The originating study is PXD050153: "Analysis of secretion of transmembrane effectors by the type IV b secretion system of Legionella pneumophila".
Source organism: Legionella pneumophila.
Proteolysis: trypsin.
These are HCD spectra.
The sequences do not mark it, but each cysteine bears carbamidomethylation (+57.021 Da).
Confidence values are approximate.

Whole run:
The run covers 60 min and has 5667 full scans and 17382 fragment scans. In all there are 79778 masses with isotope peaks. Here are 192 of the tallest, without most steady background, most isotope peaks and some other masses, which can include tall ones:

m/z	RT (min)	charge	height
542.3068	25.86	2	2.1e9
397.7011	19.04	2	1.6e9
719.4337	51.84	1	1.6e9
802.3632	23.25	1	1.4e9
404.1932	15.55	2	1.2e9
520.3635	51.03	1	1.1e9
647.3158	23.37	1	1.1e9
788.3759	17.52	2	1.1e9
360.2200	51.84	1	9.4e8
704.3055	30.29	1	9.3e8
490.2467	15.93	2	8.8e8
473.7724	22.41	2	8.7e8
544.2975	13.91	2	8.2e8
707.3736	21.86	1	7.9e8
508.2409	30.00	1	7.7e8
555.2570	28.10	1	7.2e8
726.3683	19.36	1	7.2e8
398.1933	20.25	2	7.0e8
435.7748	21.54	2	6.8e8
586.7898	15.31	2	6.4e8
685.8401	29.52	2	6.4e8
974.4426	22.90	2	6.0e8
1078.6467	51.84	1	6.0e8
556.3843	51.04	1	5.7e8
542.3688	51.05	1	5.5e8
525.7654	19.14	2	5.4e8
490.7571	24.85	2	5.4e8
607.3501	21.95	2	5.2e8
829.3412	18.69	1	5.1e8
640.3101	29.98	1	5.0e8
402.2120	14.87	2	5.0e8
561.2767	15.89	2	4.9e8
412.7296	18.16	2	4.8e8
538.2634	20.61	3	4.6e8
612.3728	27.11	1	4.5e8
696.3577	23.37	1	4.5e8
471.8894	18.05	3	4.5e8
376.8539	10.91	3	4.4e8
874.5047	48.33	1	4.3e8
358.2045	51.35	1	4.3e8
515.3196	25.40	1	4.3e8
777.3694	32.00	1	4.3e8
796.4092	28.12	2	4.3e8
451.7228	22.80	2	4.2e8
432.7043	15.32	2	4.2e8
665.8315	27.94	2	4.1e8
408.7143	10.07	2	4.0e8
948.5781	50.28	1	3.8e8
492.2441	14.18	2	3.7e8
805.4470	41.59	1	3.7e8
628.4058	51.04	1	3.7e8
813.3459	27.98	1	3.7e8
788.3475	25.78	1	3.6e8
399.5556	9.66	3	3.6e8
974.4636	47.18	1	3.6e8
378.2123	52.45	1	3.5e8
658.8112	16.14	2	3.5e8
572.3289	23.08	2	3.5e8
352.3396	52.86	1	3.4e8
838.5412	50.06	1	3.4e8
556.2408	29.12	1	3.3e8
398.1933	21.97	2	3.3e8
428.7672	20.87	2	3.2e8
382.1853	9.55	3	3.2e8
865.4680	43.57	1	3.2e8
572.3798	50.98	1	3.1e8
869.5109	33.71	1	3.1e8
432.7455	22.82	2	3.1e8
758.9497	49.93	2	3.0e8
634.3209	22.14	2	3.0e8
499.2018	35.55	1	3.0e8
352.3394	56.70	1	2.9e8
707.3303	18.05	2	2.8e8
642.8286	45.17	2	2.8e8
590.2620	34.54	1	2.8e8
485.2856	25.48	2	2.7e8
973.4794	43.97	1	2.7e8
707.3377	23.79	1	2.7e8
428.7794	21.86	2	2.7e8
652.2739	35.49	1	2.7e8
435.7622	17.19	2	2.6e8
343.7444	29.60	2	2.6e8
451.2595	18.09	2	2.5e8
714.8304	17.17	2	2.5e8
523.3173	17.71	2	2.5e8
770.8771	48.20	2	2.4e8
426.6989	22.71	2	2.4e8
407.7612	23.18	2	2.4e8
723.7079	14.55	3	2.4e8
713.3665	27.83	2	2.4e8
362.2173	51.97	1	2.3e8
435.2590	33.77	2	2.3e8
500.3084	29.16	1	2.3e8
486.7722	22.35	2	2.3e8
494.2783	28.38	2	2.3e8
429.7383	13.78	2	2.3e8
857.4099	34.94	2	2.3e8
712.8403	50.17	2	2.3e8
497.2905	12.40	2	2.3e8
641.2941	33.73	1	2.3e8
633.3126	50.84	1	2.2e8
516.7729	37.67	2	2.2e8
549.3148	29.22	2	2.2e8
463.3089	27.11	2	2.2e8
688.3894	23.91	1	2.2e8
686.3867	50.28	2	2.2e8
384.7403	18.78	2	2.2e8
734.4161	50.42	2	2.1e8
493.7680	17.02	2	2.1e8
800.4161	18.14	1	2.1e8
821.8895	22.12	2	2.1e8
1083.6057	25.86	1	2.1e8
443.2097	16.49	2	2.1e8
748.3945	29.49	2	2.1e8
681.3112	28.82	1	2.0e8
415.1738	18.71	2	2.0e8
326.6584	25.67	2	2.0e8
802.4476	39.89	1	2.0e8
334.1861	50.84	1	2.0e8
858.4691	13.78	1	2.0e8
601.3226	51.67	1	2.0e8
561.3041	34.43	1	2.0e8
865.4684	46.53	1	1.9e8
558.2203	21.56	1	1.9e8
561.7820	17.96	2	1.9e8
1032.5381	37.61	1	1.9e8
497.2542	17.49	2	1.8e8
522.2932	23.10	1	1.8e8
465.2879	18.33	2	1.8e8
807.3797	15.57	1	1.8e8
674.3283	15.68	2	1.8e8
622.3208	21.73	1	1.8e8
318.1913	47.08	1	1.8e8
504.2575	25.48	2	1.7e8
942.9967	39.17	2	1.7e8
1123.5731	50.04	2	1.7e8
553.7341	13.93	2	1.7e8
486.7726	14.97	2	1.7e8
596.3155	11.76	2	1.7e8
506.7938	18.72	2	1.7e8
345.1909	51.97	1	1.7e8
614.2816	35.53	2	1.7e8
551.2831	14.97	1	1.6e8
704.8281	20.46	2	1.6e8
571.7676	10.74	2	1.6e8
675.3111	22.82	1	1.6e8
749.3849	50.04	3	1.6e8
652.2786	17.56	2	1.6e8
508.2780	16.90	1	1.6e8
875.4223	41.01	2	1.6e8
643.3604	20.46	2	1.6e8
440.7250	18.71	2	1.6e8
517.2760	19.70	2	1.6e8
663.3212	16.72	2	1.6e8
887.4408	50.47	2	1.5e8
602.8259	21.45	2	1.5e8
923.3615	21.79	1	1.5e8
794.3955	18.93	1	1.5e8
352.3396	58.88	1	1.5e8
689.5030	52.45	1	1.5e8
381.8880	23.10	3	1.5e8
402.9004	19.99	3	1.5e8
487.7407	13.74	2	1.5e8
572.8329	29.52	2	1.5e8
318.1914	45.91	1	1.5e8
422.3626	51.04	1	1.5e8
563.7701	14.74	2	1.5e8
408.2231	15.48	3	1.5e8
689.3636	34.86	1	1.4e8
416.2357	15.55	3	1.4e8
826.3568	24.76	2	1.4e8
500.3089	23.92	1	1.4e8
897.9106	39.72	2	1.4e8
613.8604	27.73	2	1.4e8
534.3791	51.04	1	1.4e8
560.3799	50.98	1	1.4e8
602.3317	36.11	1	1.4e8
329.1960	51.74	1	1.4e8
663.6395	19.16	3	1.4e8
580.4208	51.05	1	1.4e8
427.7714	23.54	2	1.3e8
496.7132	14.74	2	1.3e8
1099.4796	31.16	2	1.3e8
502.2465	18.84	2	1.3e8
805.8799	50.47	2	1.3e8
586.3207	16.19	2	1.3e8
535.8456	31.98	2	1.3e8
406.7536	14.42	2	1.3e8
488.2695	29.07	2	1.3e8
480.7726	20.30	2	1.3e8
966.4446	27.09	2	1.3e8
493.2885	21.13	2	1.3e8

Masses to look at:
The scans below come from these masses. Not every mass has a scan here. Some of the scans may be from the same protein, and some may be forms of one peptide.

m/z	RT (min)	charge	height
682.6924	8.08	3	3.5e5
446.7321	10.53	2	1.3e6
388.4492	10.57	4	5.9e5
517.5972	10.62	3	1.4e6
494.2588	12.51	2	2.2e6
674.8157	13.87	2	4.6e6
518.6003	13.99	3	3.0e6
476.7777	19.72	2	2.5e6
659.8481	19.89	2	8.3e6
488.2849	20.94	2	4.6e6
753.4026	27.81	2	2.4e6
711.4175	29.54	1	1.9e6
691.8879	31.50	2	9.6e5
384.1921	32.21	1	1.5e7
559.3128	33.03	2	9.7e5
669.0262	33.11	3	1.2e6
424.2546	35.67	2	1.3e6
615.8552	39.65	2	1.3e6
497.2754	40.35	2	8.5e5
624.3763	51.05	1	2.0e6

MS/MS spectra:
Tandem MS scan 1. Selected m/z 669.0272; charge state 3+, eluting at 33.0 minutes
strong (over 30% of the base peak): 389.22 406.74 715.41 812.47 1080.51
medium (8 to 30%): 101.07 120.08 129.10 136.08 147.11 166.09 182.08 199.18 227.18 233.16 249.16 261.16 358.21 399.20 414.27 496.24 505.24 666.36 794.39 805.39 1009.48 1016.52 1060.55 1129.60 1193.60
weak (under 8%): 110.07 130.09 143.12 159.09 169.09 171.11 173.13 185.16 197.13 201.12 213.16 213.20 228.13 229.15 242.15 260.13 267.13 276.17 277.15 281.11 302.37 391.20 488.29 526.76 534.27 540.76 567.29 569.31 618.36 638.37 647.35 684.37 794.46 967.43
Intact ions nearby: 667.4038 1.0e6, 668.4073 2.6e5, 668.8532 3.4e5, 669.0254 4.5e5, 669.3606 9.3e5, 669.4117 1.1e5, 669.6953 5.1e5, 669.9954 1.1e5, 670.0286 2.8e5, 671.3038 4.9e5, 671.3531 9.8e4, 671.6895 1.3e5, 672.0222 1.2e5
Ranked matches:
- IGPEHIM[Oxidation]ASGALPPGFPAVK, 0.99
Protein: Uncharacterized protein (C3928_11800, A0A2S6EX27)
Fragment assignments:
147.11,y(1)
414.27,y(4)
618.36,y(6)
715.41,y(7)
358.21,y(7)++
812.47,y(8)
406.74,y(8)++
171.11,b(2)
534.27,b(5)
647.35,b(6)
794.39,b(7)
1009.48,b(10)
505.24,b(10)++
1080.51,b(11)
540.76,b(11)++
1193.60,b(12)
129.10,y(1)-H2O
130.09,y(1)-NH3
229.15,y(2)-NH3
496.24,b(10)-H2O++
1016.52,b(11)-CH4SO
1129.60,b(12)-CH4SO
143.12,a(2)
242.15,int(GAL)
399.20,int(PPGF)
567.29,int(PPGFPA)
569.31,int(PGFPAV)
110.07,immonium H
120.08,immonium F

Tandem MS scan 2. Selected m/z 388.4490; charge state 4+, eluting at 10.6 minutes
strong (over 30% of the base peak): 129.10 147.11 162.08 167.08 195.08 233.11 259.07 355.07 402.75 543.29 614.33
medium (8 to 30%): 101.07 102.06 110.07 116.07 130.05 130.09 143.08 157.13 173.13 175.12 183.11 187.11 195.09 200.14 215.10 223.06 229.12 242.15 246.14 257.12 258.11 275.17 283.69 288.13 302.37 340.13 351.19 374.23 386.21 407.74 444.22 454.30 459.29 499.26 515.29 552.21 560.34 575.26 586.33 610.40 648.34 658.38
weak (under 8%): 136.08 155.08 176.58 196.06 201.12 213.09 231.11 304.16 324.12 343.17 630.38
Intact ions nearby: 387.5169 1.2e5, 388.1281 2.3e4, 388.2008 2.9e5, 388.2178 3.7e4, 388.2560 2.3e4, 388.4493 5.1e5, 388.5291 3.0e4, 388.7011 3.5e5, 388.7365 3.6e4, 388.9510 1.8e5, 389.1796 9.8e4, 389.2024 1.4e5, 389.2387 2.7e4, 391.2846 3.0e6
Ranked matches:
- EM[Oxidation]EGGNIGHRPPLK, 0.90
Protein: Glutamine synthetase (glnA_1, A0A128UQH5)
Fragment assignments:
147.11,y(1)
454.30,y(4)
610.40,y(5)
374.23,y(6)++
402.75,y(7)++
459.29,y(8)++
129.10,y(1)-H2O
130.09,y(1)-NH3
213.09,b(2)-CH4SO
259.07,b(2)-H2O
102.06,a(1)
351.19,int(GHR)
110.07,immonium H

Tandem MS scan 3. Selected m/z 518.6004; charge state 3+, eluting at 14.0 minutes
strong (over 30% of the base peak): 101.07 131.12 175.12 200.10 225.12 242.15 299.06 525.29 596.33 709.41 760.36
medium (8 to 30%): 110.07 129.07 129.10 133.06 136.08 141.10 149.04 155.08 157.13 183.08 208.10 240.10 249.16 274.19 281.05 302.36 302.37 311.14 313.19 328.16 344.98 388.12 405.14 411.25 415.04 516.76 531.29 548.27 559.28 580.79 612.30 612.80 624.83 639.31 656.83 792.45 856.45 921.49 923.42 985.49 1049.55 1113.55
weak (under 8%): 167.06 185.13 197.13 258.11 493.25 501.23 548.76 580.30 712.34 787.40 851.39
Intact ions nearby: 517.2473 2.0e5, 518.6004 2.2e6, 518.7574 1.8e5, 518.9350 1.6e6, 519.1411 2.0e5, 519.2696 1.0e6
Ranked matches:
- LQAQQEM[Oxidation]LANHVR, 0.99
Protein: Peptidoglycan DD-metalloendopeptidase family protein (JBJ86_08445, A0AAN5T0S3)
Fragment assignments:
175.12,y(1)
274.19,y(2)
411.25,y(3)
525.29,y(4)
596.33,y(5)
709.41,y(6)
856.45,y(7)
985.49,y(8)
493.25,y(8)++
1113.55,y(9)
656.83,y(11)++
242.15,b(2)
313.19,b(3)
792.45,y(7)-CH4SO
921.49,y(8)-CH4SO
1049.55,y(9)-CH4SO
548.27,y(9)-H2O++
548.76,y(9)-NH3++
612.30,y(10)-H2O++
612.80,y(10)-NH3++
624.83,y(11)-CH4SO++
712.34,y(12)-NH3++
225.12,b(2)-NH3
157.13,int(LA-CO)
185.13,int(LA)
200.10,int(QA)
240.10,int(QE-H2O)
258.11,int(QE)
328.16,int(QAQ)
405.14,int(QEM[Oxidation])
101.07,immonium Q
110.07,immonium H

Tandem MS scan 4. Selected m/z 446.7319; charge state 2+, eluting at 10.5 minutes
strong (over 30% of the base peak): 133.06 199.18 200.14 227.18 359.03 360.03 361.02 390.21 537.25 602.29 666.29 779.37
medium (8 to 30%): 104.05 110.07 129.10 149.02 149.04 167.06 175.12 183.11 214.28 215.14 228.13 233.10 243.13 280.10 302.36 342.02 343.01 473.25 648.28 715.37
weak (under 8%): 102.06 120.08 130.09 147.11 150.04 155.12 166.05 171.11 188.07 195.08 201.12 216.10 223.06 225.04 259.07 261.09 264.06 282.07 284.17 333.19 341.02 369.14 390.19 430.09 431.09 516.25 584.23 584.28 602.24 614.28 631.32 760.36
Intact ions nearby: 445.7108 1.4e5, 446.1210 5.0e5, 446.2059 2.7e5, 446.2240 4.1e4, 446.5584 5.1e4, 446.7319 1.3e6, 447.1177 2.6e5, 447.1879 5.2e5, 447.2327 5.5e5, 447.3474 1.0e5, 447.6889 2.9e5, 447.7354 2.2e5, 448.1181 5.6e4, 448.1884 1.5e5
Ranked matches:
- ILEM[Oxidation]GGTR, 0.99
Protein: DUF2802 domain-containing protein (JBK99_00785, A0AAN5T9W2)
Fragment assignments:
175.12,y(1)
333.19,y(3)
390.21,y(4)
537.25,y(5)
666.29,y(6)
779.37,y(7)
390.19,y(7)++
227.18,b(2)
473.25,y(5)-CH4SO
602.29,y(6)-CH4SO
648.28,y(6)-H2O
715.37,y(7)-CH4SO
199.18,a(2)
216.10,int(GGT)
102.06,immonium E
104.05,immonium M

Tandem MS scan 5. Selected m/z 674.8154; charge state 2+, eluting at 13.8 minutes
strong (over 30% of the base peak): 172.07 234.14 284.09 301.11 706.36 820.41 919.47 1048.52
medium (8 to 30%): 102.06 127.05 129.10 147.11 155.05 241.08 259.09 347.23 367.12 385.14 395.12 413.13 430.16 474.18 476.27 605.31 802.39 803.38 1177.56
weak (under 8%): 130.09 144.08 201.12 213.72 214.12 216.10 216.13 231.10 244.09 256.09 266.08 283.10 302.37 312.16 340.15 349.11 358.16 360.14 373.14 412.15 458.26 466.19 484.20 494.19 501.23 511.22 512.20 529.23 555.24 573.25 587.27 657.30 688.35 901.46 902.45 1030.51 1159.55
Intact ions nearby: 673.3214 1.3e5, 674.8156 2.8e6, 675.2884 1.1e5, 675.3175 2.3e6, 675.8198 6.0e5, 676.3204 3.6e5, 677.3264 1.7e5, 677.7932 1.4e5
Ranked matches:
- GNEEVNTEEISK, 0.99
Protein: DUF962 domain-containing protein (JBJ86_13545, A0AAN5PJ60)
Fragment assignments:
147.11,y(1)
234.14,y(2)
347.23,y(3)
476.27,y(4)
605.31,y(5)
706.36,y(6)
820.41,y(7)
919.47,y(8)
1048.52,y(9)
1177.56,y(10)
172.07,b(2)
301.11,b(3)
430.16,b(4)
529.23,b(5)
129.10,y(1)-H2O
130.09,y(1)-NH3
216.13,y(2)-H2O
458.26,y(4)-H2O
688.35,y(6)-H2O
802.39,y(7)-H2O
803.38,y(7)-NH3
901.46,y(8)-H2O
902.45,y(8)-NH3
1030.51,y(9)-H2O
1159.55,y(10)-H2O
155.05,b(2)-NH3
283.10,b(3)-H2O
284.09,b(3)-NH3
412.15,b(4)-H2O
413.13,b(4)-NH3
511.22,b(5)-H2O
512.20,b(5)-NH3
144.08,a(2)
501.23,a(5)
201.12,int(IS)
214.12,int(VN)
216.10,int(NT)
231.10,int(TE)
241.08,int(EE-H2O)
244.09,int(NE)
259.09,int(EE)
340.15,int(EEV-H2O)
358.16,int(EEV)
360.14,int(TEE)
373.14,int(NEE)
474.18,int(NTEE)
102.06,immonium E

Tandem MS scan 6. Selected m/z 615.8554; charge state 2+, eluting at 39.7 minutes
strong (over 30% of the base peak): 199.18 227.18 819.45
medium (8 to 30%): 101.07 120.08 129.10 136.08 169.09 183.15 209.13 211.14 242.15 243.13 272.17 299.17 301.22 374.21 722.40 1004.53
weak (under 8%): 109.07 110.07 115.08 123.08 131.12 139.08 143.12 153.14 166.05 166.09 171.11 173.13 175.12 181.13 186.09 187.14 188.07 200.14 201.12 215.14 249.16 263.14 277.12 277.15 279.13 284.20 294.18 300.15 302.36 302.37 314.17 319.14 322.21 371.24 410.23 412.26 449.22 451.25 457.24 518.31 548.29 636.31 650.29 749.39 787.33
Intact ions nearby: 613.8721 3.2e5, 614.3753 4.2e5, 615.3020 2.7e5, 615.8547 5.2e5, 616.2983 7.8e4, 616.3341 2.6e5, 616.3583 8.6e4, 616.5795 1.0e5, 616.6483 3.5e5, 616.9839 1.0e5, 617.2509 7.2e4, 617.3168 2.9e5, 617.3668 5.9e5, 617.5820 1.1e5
Ranked matches:
- LLGQPGFFVPR, 0.99
Protein: Uncharacterized protein (C3928_11800, A0A2S6EX27)
Fragment assignments:
175.12,y(1)
272.17,y(2)
371.24,y(3)
518.31,y(4)
722.40,y(6)
819.45,y(7)
410.23,y(7)++
1004.53,y(9)
227.18,b(2)
284.20,b(3)
412.26,b(4)
199.18,a(2)
143.12,int(LG-CO)
171.11,int(LG)
186.09,int(GQ)
299.17,int(LGQ)
449.22,int(PGFF)
548.29,int(PGFFV)
101.07,immonium Q
120.08,immonium F

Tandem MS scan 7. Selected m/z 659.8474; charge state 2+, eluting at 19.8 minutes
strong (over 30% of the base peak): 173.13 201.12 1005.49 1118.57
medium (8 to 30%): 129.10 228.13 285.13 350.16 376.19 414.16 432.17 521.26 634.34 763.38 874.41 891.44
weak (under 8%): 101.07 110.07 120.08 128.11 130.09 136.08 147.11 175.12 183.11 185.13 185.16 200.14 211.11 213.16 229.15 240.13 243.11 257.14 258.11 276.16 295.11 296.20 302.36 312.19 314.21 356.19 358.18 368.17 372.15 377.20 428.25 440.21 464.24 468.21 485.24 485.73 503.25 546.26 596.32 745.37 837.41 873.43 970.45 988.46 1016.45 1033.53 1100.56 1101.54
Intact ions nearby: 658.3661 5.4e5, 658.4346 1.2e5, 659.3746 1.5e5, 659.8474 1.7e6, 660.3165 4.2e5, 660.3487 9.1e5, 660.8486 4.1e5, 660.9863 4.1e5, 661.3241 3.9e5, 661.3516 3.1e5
Ranked matches:
- TVLNQELGSTEK, 0.99
Protein: Peptidoglycan DD-metalloendopeptidase family protein (JBJ86_08445, A0AAN5T0S3)
Fragment assignments:
147.11,y(1)
276.16,y(2)
377.20,y(3)
464.24,y(4)
521.26,y(5)
634.34,y(6)
763.38,y(7)
891.44,y(8)
1005.49,y(9)
503.25,y(9)++
1118.57,y(10)
201.12,b(2)
314.21,b(3)
428.25,b(4)
129.10,y(1)-H2O
130.09,y(1)-NH3
745.37,y(7)-H2O
873.43,y(8)-H2O
874.41,y(8)-NH3
988.46,y(9)-NH3
1100.56,y(10)-H2O
1101.54,y(10)-NH3
183.11,b(2)-H2O
296.20,b(3)-H2O
173.13,a(2)
185.16,int(VL-CO)
200.14,int(LN-CO)
213.16,int(VL)
228.13,int(LN)
243.11,int(NQ)
258.11,int(QE)
356.19,int(LNQ)
372.15,int(NQE)
485.24,int(LNQE)
101.07,immonium Q

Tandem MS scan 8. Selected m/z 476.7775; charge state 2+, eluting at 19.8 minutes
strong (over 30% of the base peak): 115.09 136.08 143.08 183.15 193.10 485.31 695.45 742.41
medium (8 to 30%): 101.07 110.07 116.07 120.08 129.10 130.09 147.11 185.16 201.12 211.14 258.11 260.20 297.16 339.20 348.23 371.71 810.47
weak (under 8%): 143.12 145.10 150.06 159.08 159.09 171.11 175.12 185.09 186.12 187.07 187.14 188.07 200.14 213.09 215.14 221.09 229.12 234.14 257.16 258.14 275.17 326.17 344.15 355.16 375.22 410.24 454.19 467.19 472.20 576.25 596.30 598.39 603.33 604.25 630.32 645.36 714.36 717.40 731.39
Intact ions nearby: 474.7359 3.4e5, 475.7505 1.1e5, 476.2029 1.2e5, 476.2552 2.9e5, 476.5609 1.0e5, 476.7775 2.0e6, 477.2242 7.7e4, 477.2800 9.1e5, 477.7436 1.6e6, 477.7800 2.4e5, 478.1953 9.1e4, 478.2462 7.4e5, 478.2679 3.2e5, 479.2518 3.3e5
Ranked matches:
- AADPIPLQK, 0.99
Protein: Zinc metalloproteinase (P21347)
Fragment assignments:
147.11,y(1)
275.17,y(2)
485.31,y(4)
598.39,y(5)
695.45,y(6)
348.23,y(6)++
810.47,y(7)
143.08,b(2)
258.11,b(3)
355.16,b(4)
129.10,y(1)-H2O
130.09,y(1)-NH3
257.16,y(2)-H2O
258.14,y(2)-NH3
115.09,a(2)
326.17,int(DPI)
339.20,int(PLQ)
101.07,immonium Q

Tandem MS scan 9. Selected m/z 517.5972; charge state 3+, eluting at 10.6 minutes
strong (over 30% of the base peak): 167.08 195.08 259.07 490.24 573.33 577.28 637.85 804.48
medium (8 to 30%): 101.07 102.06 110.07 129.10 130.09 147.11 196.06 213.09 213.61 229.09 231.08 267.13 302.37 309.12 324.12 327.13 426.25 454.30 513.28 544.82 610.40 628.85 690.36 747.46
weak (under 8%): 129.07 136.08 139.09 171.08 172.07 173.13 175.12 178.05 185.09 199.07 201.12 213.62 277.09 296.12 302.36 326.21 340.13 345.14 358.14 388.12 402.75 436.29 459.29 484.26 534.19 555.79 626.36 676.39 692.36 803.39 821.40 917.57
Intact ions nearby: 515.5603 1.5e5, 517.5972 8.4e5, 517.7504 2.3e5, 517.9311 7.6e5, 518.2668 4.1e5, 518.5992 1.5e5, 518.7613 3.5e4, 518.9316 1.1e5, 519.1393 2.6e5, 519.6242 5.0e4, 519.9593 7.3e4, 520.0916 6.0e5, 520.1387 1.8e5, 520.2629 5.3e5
The same neutral mass as scan 2, in a different charge state and at about the same time. Shared peaks include scan 2's y(1), y(4), y(5), y(7)++ and y(8)++.
Ranked matches:
- EM[Oxidation]EGGNIGHRPPLK, 0.99
Protein: Glutamine synthetase (glnA_1, A0A128UQH5)
Fragment assignments:
147.11,y(1)
454.30,y(4)
610.40,y(5)
747.46,y(6)
804.48,y(7)
402.75,y(7)++
917.57,y(8)
459.29,y(8)++
544.82,y(10)++
573.33,y(11)++
637.85,y(12)++
277.09,b(2)
129.10,y(1)-H2O
130.09,y(1)-NH3
436.29,y(4)-H2O
628.85,y(12)-H2O++
213.09,b(2)-CH4SO
259.07,b(2)-H2O
388.12,b(3)-H2O
102.06,a(1)
172.07,int(GN)
229.09,int(GGN)
358.14,int(EGGN)
110.07,immonium H

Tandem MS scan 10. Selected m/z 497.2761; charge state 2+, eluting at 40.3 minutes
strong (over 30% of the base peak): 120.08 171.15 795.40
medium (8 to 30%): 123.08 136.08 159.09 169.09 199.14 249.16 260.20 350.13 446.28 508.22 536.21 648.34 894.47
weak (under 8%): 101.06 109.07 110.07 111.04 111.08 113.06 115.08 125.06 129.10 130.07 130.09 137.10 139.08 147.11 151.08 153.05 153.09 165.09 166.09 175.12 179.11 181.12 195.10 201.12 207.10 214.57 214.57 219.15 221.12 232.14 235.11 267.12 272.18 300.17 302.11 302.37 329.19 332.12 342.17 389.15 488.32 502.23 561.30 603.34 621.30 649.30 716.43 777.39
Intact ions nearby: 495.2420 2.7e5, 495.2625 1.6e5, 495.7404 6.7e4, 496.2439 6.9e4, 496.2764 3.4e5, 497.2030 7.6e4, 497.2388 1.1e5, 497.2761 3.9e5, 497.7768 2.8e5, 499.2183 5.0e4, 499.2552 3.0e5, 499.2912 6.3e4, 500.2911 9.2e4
Ranked matches:
- VVFSDWLK, 0.99
Protein: Peptidoglycan DD-metalloendopeptidase family protein (JBJ86_08445, A0AAN5T0S3)
Fragment assignments:
147.11,y(1)
260.20,y(2)
446.28,y(3)
561.30,y(4)
648.34,y(5)
795.40,y(6)
894.47,y(7)
199.14,b(2)
129.10,y(1)-H2O
130.09,y(1)-NH3
777.39,y(6)-H2O
171.15,a(2)
235.11,int(FS)
272.18,int(WL-CO)
300.17,int(WL)
302.11,int(DW)
332.12,int(FSD-H2O)
350.13,int(FSD)
389.15,int(SDW)
502.23,int(SDWL)
536.21,int(FSDW)
120.08,immonium F
159.09,immonium W

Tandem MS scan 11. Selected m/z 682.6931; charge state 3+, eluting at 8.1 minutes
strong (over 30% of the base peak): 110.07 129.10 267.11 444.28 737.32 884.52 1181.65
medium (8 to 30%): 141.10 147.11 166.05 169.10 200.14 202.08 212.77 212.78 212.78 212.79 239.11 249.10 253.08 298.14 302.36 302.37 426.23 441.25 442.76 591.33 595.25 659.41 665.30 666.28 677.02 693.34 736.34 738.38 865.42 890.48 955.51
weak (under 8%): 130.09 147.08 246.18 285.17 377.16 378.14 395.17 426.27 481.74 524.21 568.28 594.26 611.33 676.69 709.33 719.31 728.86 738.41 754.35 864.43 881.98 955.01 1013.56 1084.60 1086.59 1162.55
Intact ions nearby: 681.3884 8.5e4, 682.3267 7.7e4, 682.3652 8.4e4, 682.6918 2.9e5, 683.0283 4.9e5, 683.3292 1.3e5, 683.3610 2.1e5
Ranked matches: no confident match

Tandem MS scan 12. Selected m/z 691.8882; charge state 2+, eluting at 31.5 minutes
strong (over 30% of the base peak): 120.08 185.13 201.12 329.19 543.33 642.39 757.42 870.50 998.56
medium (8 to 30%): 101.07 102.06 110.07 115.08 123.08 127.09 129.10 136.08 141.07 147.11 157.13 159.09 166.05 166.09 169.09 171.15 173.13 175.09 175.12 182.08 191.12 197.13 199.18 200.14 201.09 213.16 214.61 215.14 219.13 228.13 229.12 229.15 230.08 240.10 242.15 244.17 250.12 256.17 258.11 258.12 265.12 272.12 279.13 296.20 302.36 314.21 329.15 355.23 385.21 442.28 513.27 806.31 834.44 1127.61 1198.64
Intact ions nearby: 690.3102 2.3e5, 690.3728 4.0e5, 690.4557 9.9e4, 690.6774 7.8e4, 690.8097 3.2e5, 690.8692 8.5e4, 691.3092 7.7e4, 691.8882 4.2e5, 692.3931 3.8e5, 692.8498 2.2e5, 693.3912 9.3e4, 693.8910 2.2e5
Ranked matches:
- LAAEQIDVTLPGR, 0.99
Protein: Phenylalanine--tRNA ligase alpha subunit (pheS, Q5ZS08)
Fragment assignments:
175.12,y(1)
329.19,y(3)
442.28,y(4)
543.33,y(5)
642.39,y(6)
757.42,y(7)
870.50,y(8)
998.56,y(9)
1127.61,y(10)
1198.64,y(11)
185.13,b(2)
256.17,b(3)
385.21,b(4)
513.27,b(5)
157.13,a(2)
173.13,int(VT-CO)
197.13,int(TL-H2O)
201.09,int(AE)
201.12,int(VT)
215.14,int(TL)
229.12,int(ID)
240.10,int(EQ-H2O)
242.15,int(QI)
258.11,int(EQ)
272.12,int(AAE)
296.20,int(VTL-H2O)
314.21,int(VTL)
329.15,int(AEQ)
101.07,immonium Q
102.06,immonium E

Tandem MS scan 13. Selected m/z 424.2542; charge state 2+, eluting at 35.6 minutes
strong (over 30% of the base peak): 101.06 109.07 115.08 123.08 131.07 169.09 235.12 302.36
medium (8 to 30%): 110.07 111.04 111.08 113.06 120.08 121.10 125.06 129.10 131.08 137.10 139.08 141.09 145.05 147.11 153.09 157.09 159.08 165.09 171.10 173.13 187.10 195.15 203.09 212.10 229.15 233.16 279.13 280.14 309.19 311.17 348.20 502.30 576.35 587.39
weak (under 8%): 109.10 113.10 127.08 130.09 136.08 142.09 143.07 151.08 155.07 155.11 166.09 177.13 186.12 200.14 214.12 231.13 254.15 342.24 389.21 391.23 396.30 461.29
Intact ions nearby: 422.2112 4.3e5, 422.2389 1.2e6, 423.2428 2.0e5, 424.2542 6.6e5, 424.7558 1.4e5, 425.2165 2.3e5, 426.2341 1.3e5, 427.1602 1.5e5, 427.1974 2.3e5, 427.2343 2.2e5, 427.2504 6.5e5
Ranked matches:
- ASIPHLPL, 0.45
- something else, 0.55
Protein: DNA polymerase I (polI, Q5ZZB2), if the peptide is right
Fragment assignments:
229.15,y(2)
342.24,y(3)
576.35,y(5)
159.08,b(2)
461.29,y(4)-H2O
254.15,b(3)-H2O
131.08,a(2)
110.07,immonium H

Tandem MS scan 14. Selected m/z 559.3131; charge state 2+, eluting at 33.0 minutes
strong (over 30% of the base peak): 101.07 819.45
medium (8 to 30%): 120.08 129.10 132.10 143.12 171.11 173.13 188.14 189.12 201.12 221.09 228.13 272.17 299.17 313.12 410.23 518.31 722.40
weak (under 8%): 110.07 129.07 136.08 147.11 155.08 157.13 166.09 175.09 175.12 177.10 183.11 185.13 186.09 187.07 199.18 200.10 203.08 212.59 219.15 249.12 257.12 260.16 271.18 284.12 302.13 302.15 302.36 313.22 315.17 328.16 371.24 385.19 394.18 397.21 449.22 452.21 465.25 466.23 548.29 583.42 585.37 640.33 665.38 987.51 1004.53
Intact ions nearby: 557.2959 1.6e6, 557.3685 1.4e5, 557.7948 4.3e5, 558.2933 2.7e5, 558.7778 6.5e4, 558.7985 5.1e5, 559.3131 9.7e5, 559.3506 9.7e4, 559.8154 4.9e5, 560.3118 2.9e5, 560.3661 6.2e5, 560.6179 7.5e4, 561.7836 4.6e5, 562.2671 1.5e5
Compared with scan 6, the neutral mass is about 113.08 Da lighter. The peaks in common include that scan's y(1), y(2), y(3), y(4), y(6), y(7), y(7)++ and y(9). Moved by the same mass: that scan's b(3) to 171.11 (b(2) here), b(4) to 299.17 (b(3) here).
Ranked matches:
- LGQPGFFVPR, 0.99
Protein: Uncharacterized protein (C3928_11800, A0A2S6EX27)
Fragment assignments:
175.12,y(1)
272.17,y(2)
371.24,y(3)
518.31,y(4)
665.38,y(5)
722.40,y(6)
819.45,y(7)
410.23,y(7)++
1004.53,y(9)
171.11,b(2)
299.17,b(3)
987.51,y(9)-NH3
143.12,a(2)
271.18,a(3)
155.08,int(PG)
186.09,int(GQ)
302.15,int(PGF)
449.22,int(PGFF)
548.29,int(PGFFV)
101.07,immonium Q
120.08,immonium F

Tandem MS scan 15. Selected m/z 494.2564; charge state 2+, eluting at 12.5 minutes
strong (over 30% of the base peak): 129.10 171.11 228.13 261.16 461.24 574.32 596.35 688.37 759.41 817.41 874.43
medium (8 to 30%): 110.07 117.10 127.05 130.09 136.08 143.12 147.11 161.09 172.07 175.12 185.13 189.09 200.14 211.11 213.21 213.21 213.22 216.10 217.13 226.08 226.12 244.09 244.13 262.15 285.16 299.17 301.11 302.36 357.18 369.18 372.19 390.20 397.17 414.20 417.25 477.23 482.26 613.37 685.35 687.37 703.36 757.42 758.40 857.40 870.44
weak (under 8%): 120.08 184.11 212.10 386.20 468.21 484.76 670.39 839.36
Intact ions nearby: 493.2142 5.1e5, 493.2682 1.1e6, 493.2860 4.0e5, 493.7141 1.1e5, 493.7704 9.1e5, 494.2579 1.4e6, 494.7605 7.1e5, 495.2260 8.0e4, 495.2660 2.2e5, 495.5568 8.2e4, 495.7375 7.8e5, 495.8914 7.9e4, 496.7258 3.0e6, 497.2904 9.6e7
Ranked matches:
- LGNELAENK, 0.90
Protein: Peptidoglycan DD-metalloendopeptidase family protein (JBJ86_08445, A0AAN5T0S3)
Fragment assignments:
147.11,y(1)
261.16,y(2)
390.20,y(3)
461.24,y(4)
574.32,y(5)
703.36,y(6)
817.41,y(7)
874.43,y(8)
171.11,b(2)
285.16,b(3)
414.20,b(4)
129.10,y(1)-H2O
130.09,y(1)-NH3
244.13,y(2)-NH3
372.19,y(3)-H2O
685.35,y(6)-H2O
857.40,y(8)-NH3
397.17,b(4)-NH3
143.12,a(2)
386.20,a(4)
172.07,int(GN)
185.13,int(LA)
216.10,int(NE-CO)
226.08,int(NE-H2O)
244.09,int(NE)
301.11,int(GNE)
357.18,int(NEL)

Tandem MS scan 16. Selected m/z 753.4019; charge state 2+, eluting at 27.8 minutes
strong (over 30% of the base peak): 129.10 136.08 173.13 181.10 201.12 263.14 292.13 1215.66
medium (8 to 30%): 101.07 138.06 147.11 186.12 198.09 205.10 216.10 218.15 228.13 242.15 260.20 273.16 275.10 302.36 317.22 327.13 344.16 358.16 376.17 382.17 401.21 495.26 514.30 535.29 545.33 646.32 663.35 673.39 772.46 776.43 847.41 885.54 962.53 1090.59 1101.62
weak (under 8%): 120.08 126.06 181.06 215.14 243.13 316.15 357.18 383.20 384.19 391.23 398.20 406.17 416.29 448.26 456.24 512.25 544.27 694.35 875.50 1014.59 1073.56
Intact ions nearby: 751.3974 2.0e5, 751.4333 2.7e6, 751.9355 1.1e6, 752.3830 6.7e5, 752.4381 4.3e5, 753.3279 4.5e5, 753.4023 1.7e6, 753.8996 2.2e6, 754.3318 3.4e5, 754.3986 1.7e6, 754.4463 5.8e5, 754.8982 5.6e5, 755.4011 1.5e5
Ranked matches:
- SLSQQSVIQSGKPF, 0.99
Protein: Peptidoglycan DD-metalloendopeptidase family protein (JBJ86_08445, A0AAN5T0S3)
Fragment assignments:
263.14,y(2)
391.23,y(3)
448.26,y(4)
535.29,y(5)
663.35,y(6)
776.43,y(7)
875.50,y(8)
962.53,y(9)
1090.59,y(10)
201.12,b(2)
544.27,b(5)
646.32,y(6)-NH3
1073.56,y(10)-NH3
398.20,b(4)-H2O
173.13,a(2)
273.16,int(SGK)
344.16,int(SQQ)
401.21,int(QSGK)
101.07,immonium Q
120.08,immonium F

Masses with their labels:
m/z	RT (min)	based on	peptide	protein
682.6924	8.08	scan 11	unlabelled	-
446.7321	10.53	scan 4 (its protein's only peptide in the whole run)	ILEM[Oxidation]GGTR	DUF2802 domain-containing protein (A0AAN5T9W2) (rests on one peptide)
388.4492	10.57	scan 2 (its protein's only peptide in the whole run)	EM[Oxidation]EGGNIGHRPPLK	Glutamine synthetase (A0A128UQH5) (rests on one peptide)
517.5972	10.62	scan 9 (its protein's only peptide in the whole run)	EM[Oxidation]EGGNIGHRPPLK	Glutamine synthetase (A0A128UQH5) (rests on one peptide)
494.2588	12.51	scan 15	LGNELAENK	Peptidoglycan DD-metalloendopeptidase family protein (A0AAN5T0S3)
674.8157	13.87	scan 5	GNEEVNTEEISK	DUF962 domain-containing protein (A0AAN5PJ60)
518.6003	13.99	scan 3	LQAQQEM[Oxidation]LANHVR	Peptidoglycan DD-metalloendopeptidase family protein (A0AAN5T0S3)
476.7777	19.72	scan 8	AADPIPLQK	Zinc metalloproteinase (P21347)
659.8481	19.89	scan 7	TVLNQELGSTEK	Peptidoglycan DD-metalloendopeptidase family protein (A0AAN5T0S3)
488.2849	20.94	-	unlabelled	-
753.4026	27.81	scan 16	SLSQQSVIQSGKPF	Peptidoglycan DD-metalloendopeptidase family protein (A0AAN5T0S3)
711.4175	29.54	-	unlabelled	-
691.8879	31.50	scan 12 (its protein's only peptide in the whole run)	LAAEQIDVTLPGR	pheS (rests on one peptide)
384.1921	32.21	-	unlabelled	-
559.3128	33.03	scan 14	LGQPGFFVPR	Uncharacterized protein (A0A2S6EX27)
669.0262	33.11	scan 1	IGPEHIM[Oxidation]ASGALPPGFPAVK	Uncharacterized protein (A0A2S6EX27)
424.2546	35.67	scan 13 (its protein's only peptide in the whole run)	ASIPHLPL (only a guess)	polI, if the peptide is right (rests on one peptide)
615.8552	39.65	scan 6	LLGQPGFFVPR	Uncharacterized protein (A0A2S6EX27)
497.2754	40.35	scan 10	VVFSDWLK	Peptidoglycan DD-metalloendopeptidase family protein (A0AAN5T0S3)
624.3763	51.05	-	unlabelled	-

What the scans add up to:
- Scans 1, 6 and 14: 3 peptides of Uncharacterized protein (C3928_11800, A0A2S6EX27). These scans cover residues 110-120 and 186-205 of its 386 residues.
- Scans 3, 7, 10, 15 and 16: 5 peptides of Peptidoglycan DD-metalloendopeptidase family protein (JBJ86_08445, A0AAN5T0S3). These scans cover residues 76-87, 124-136, 194-202, 256-269 and 312-319 of its 389 residues.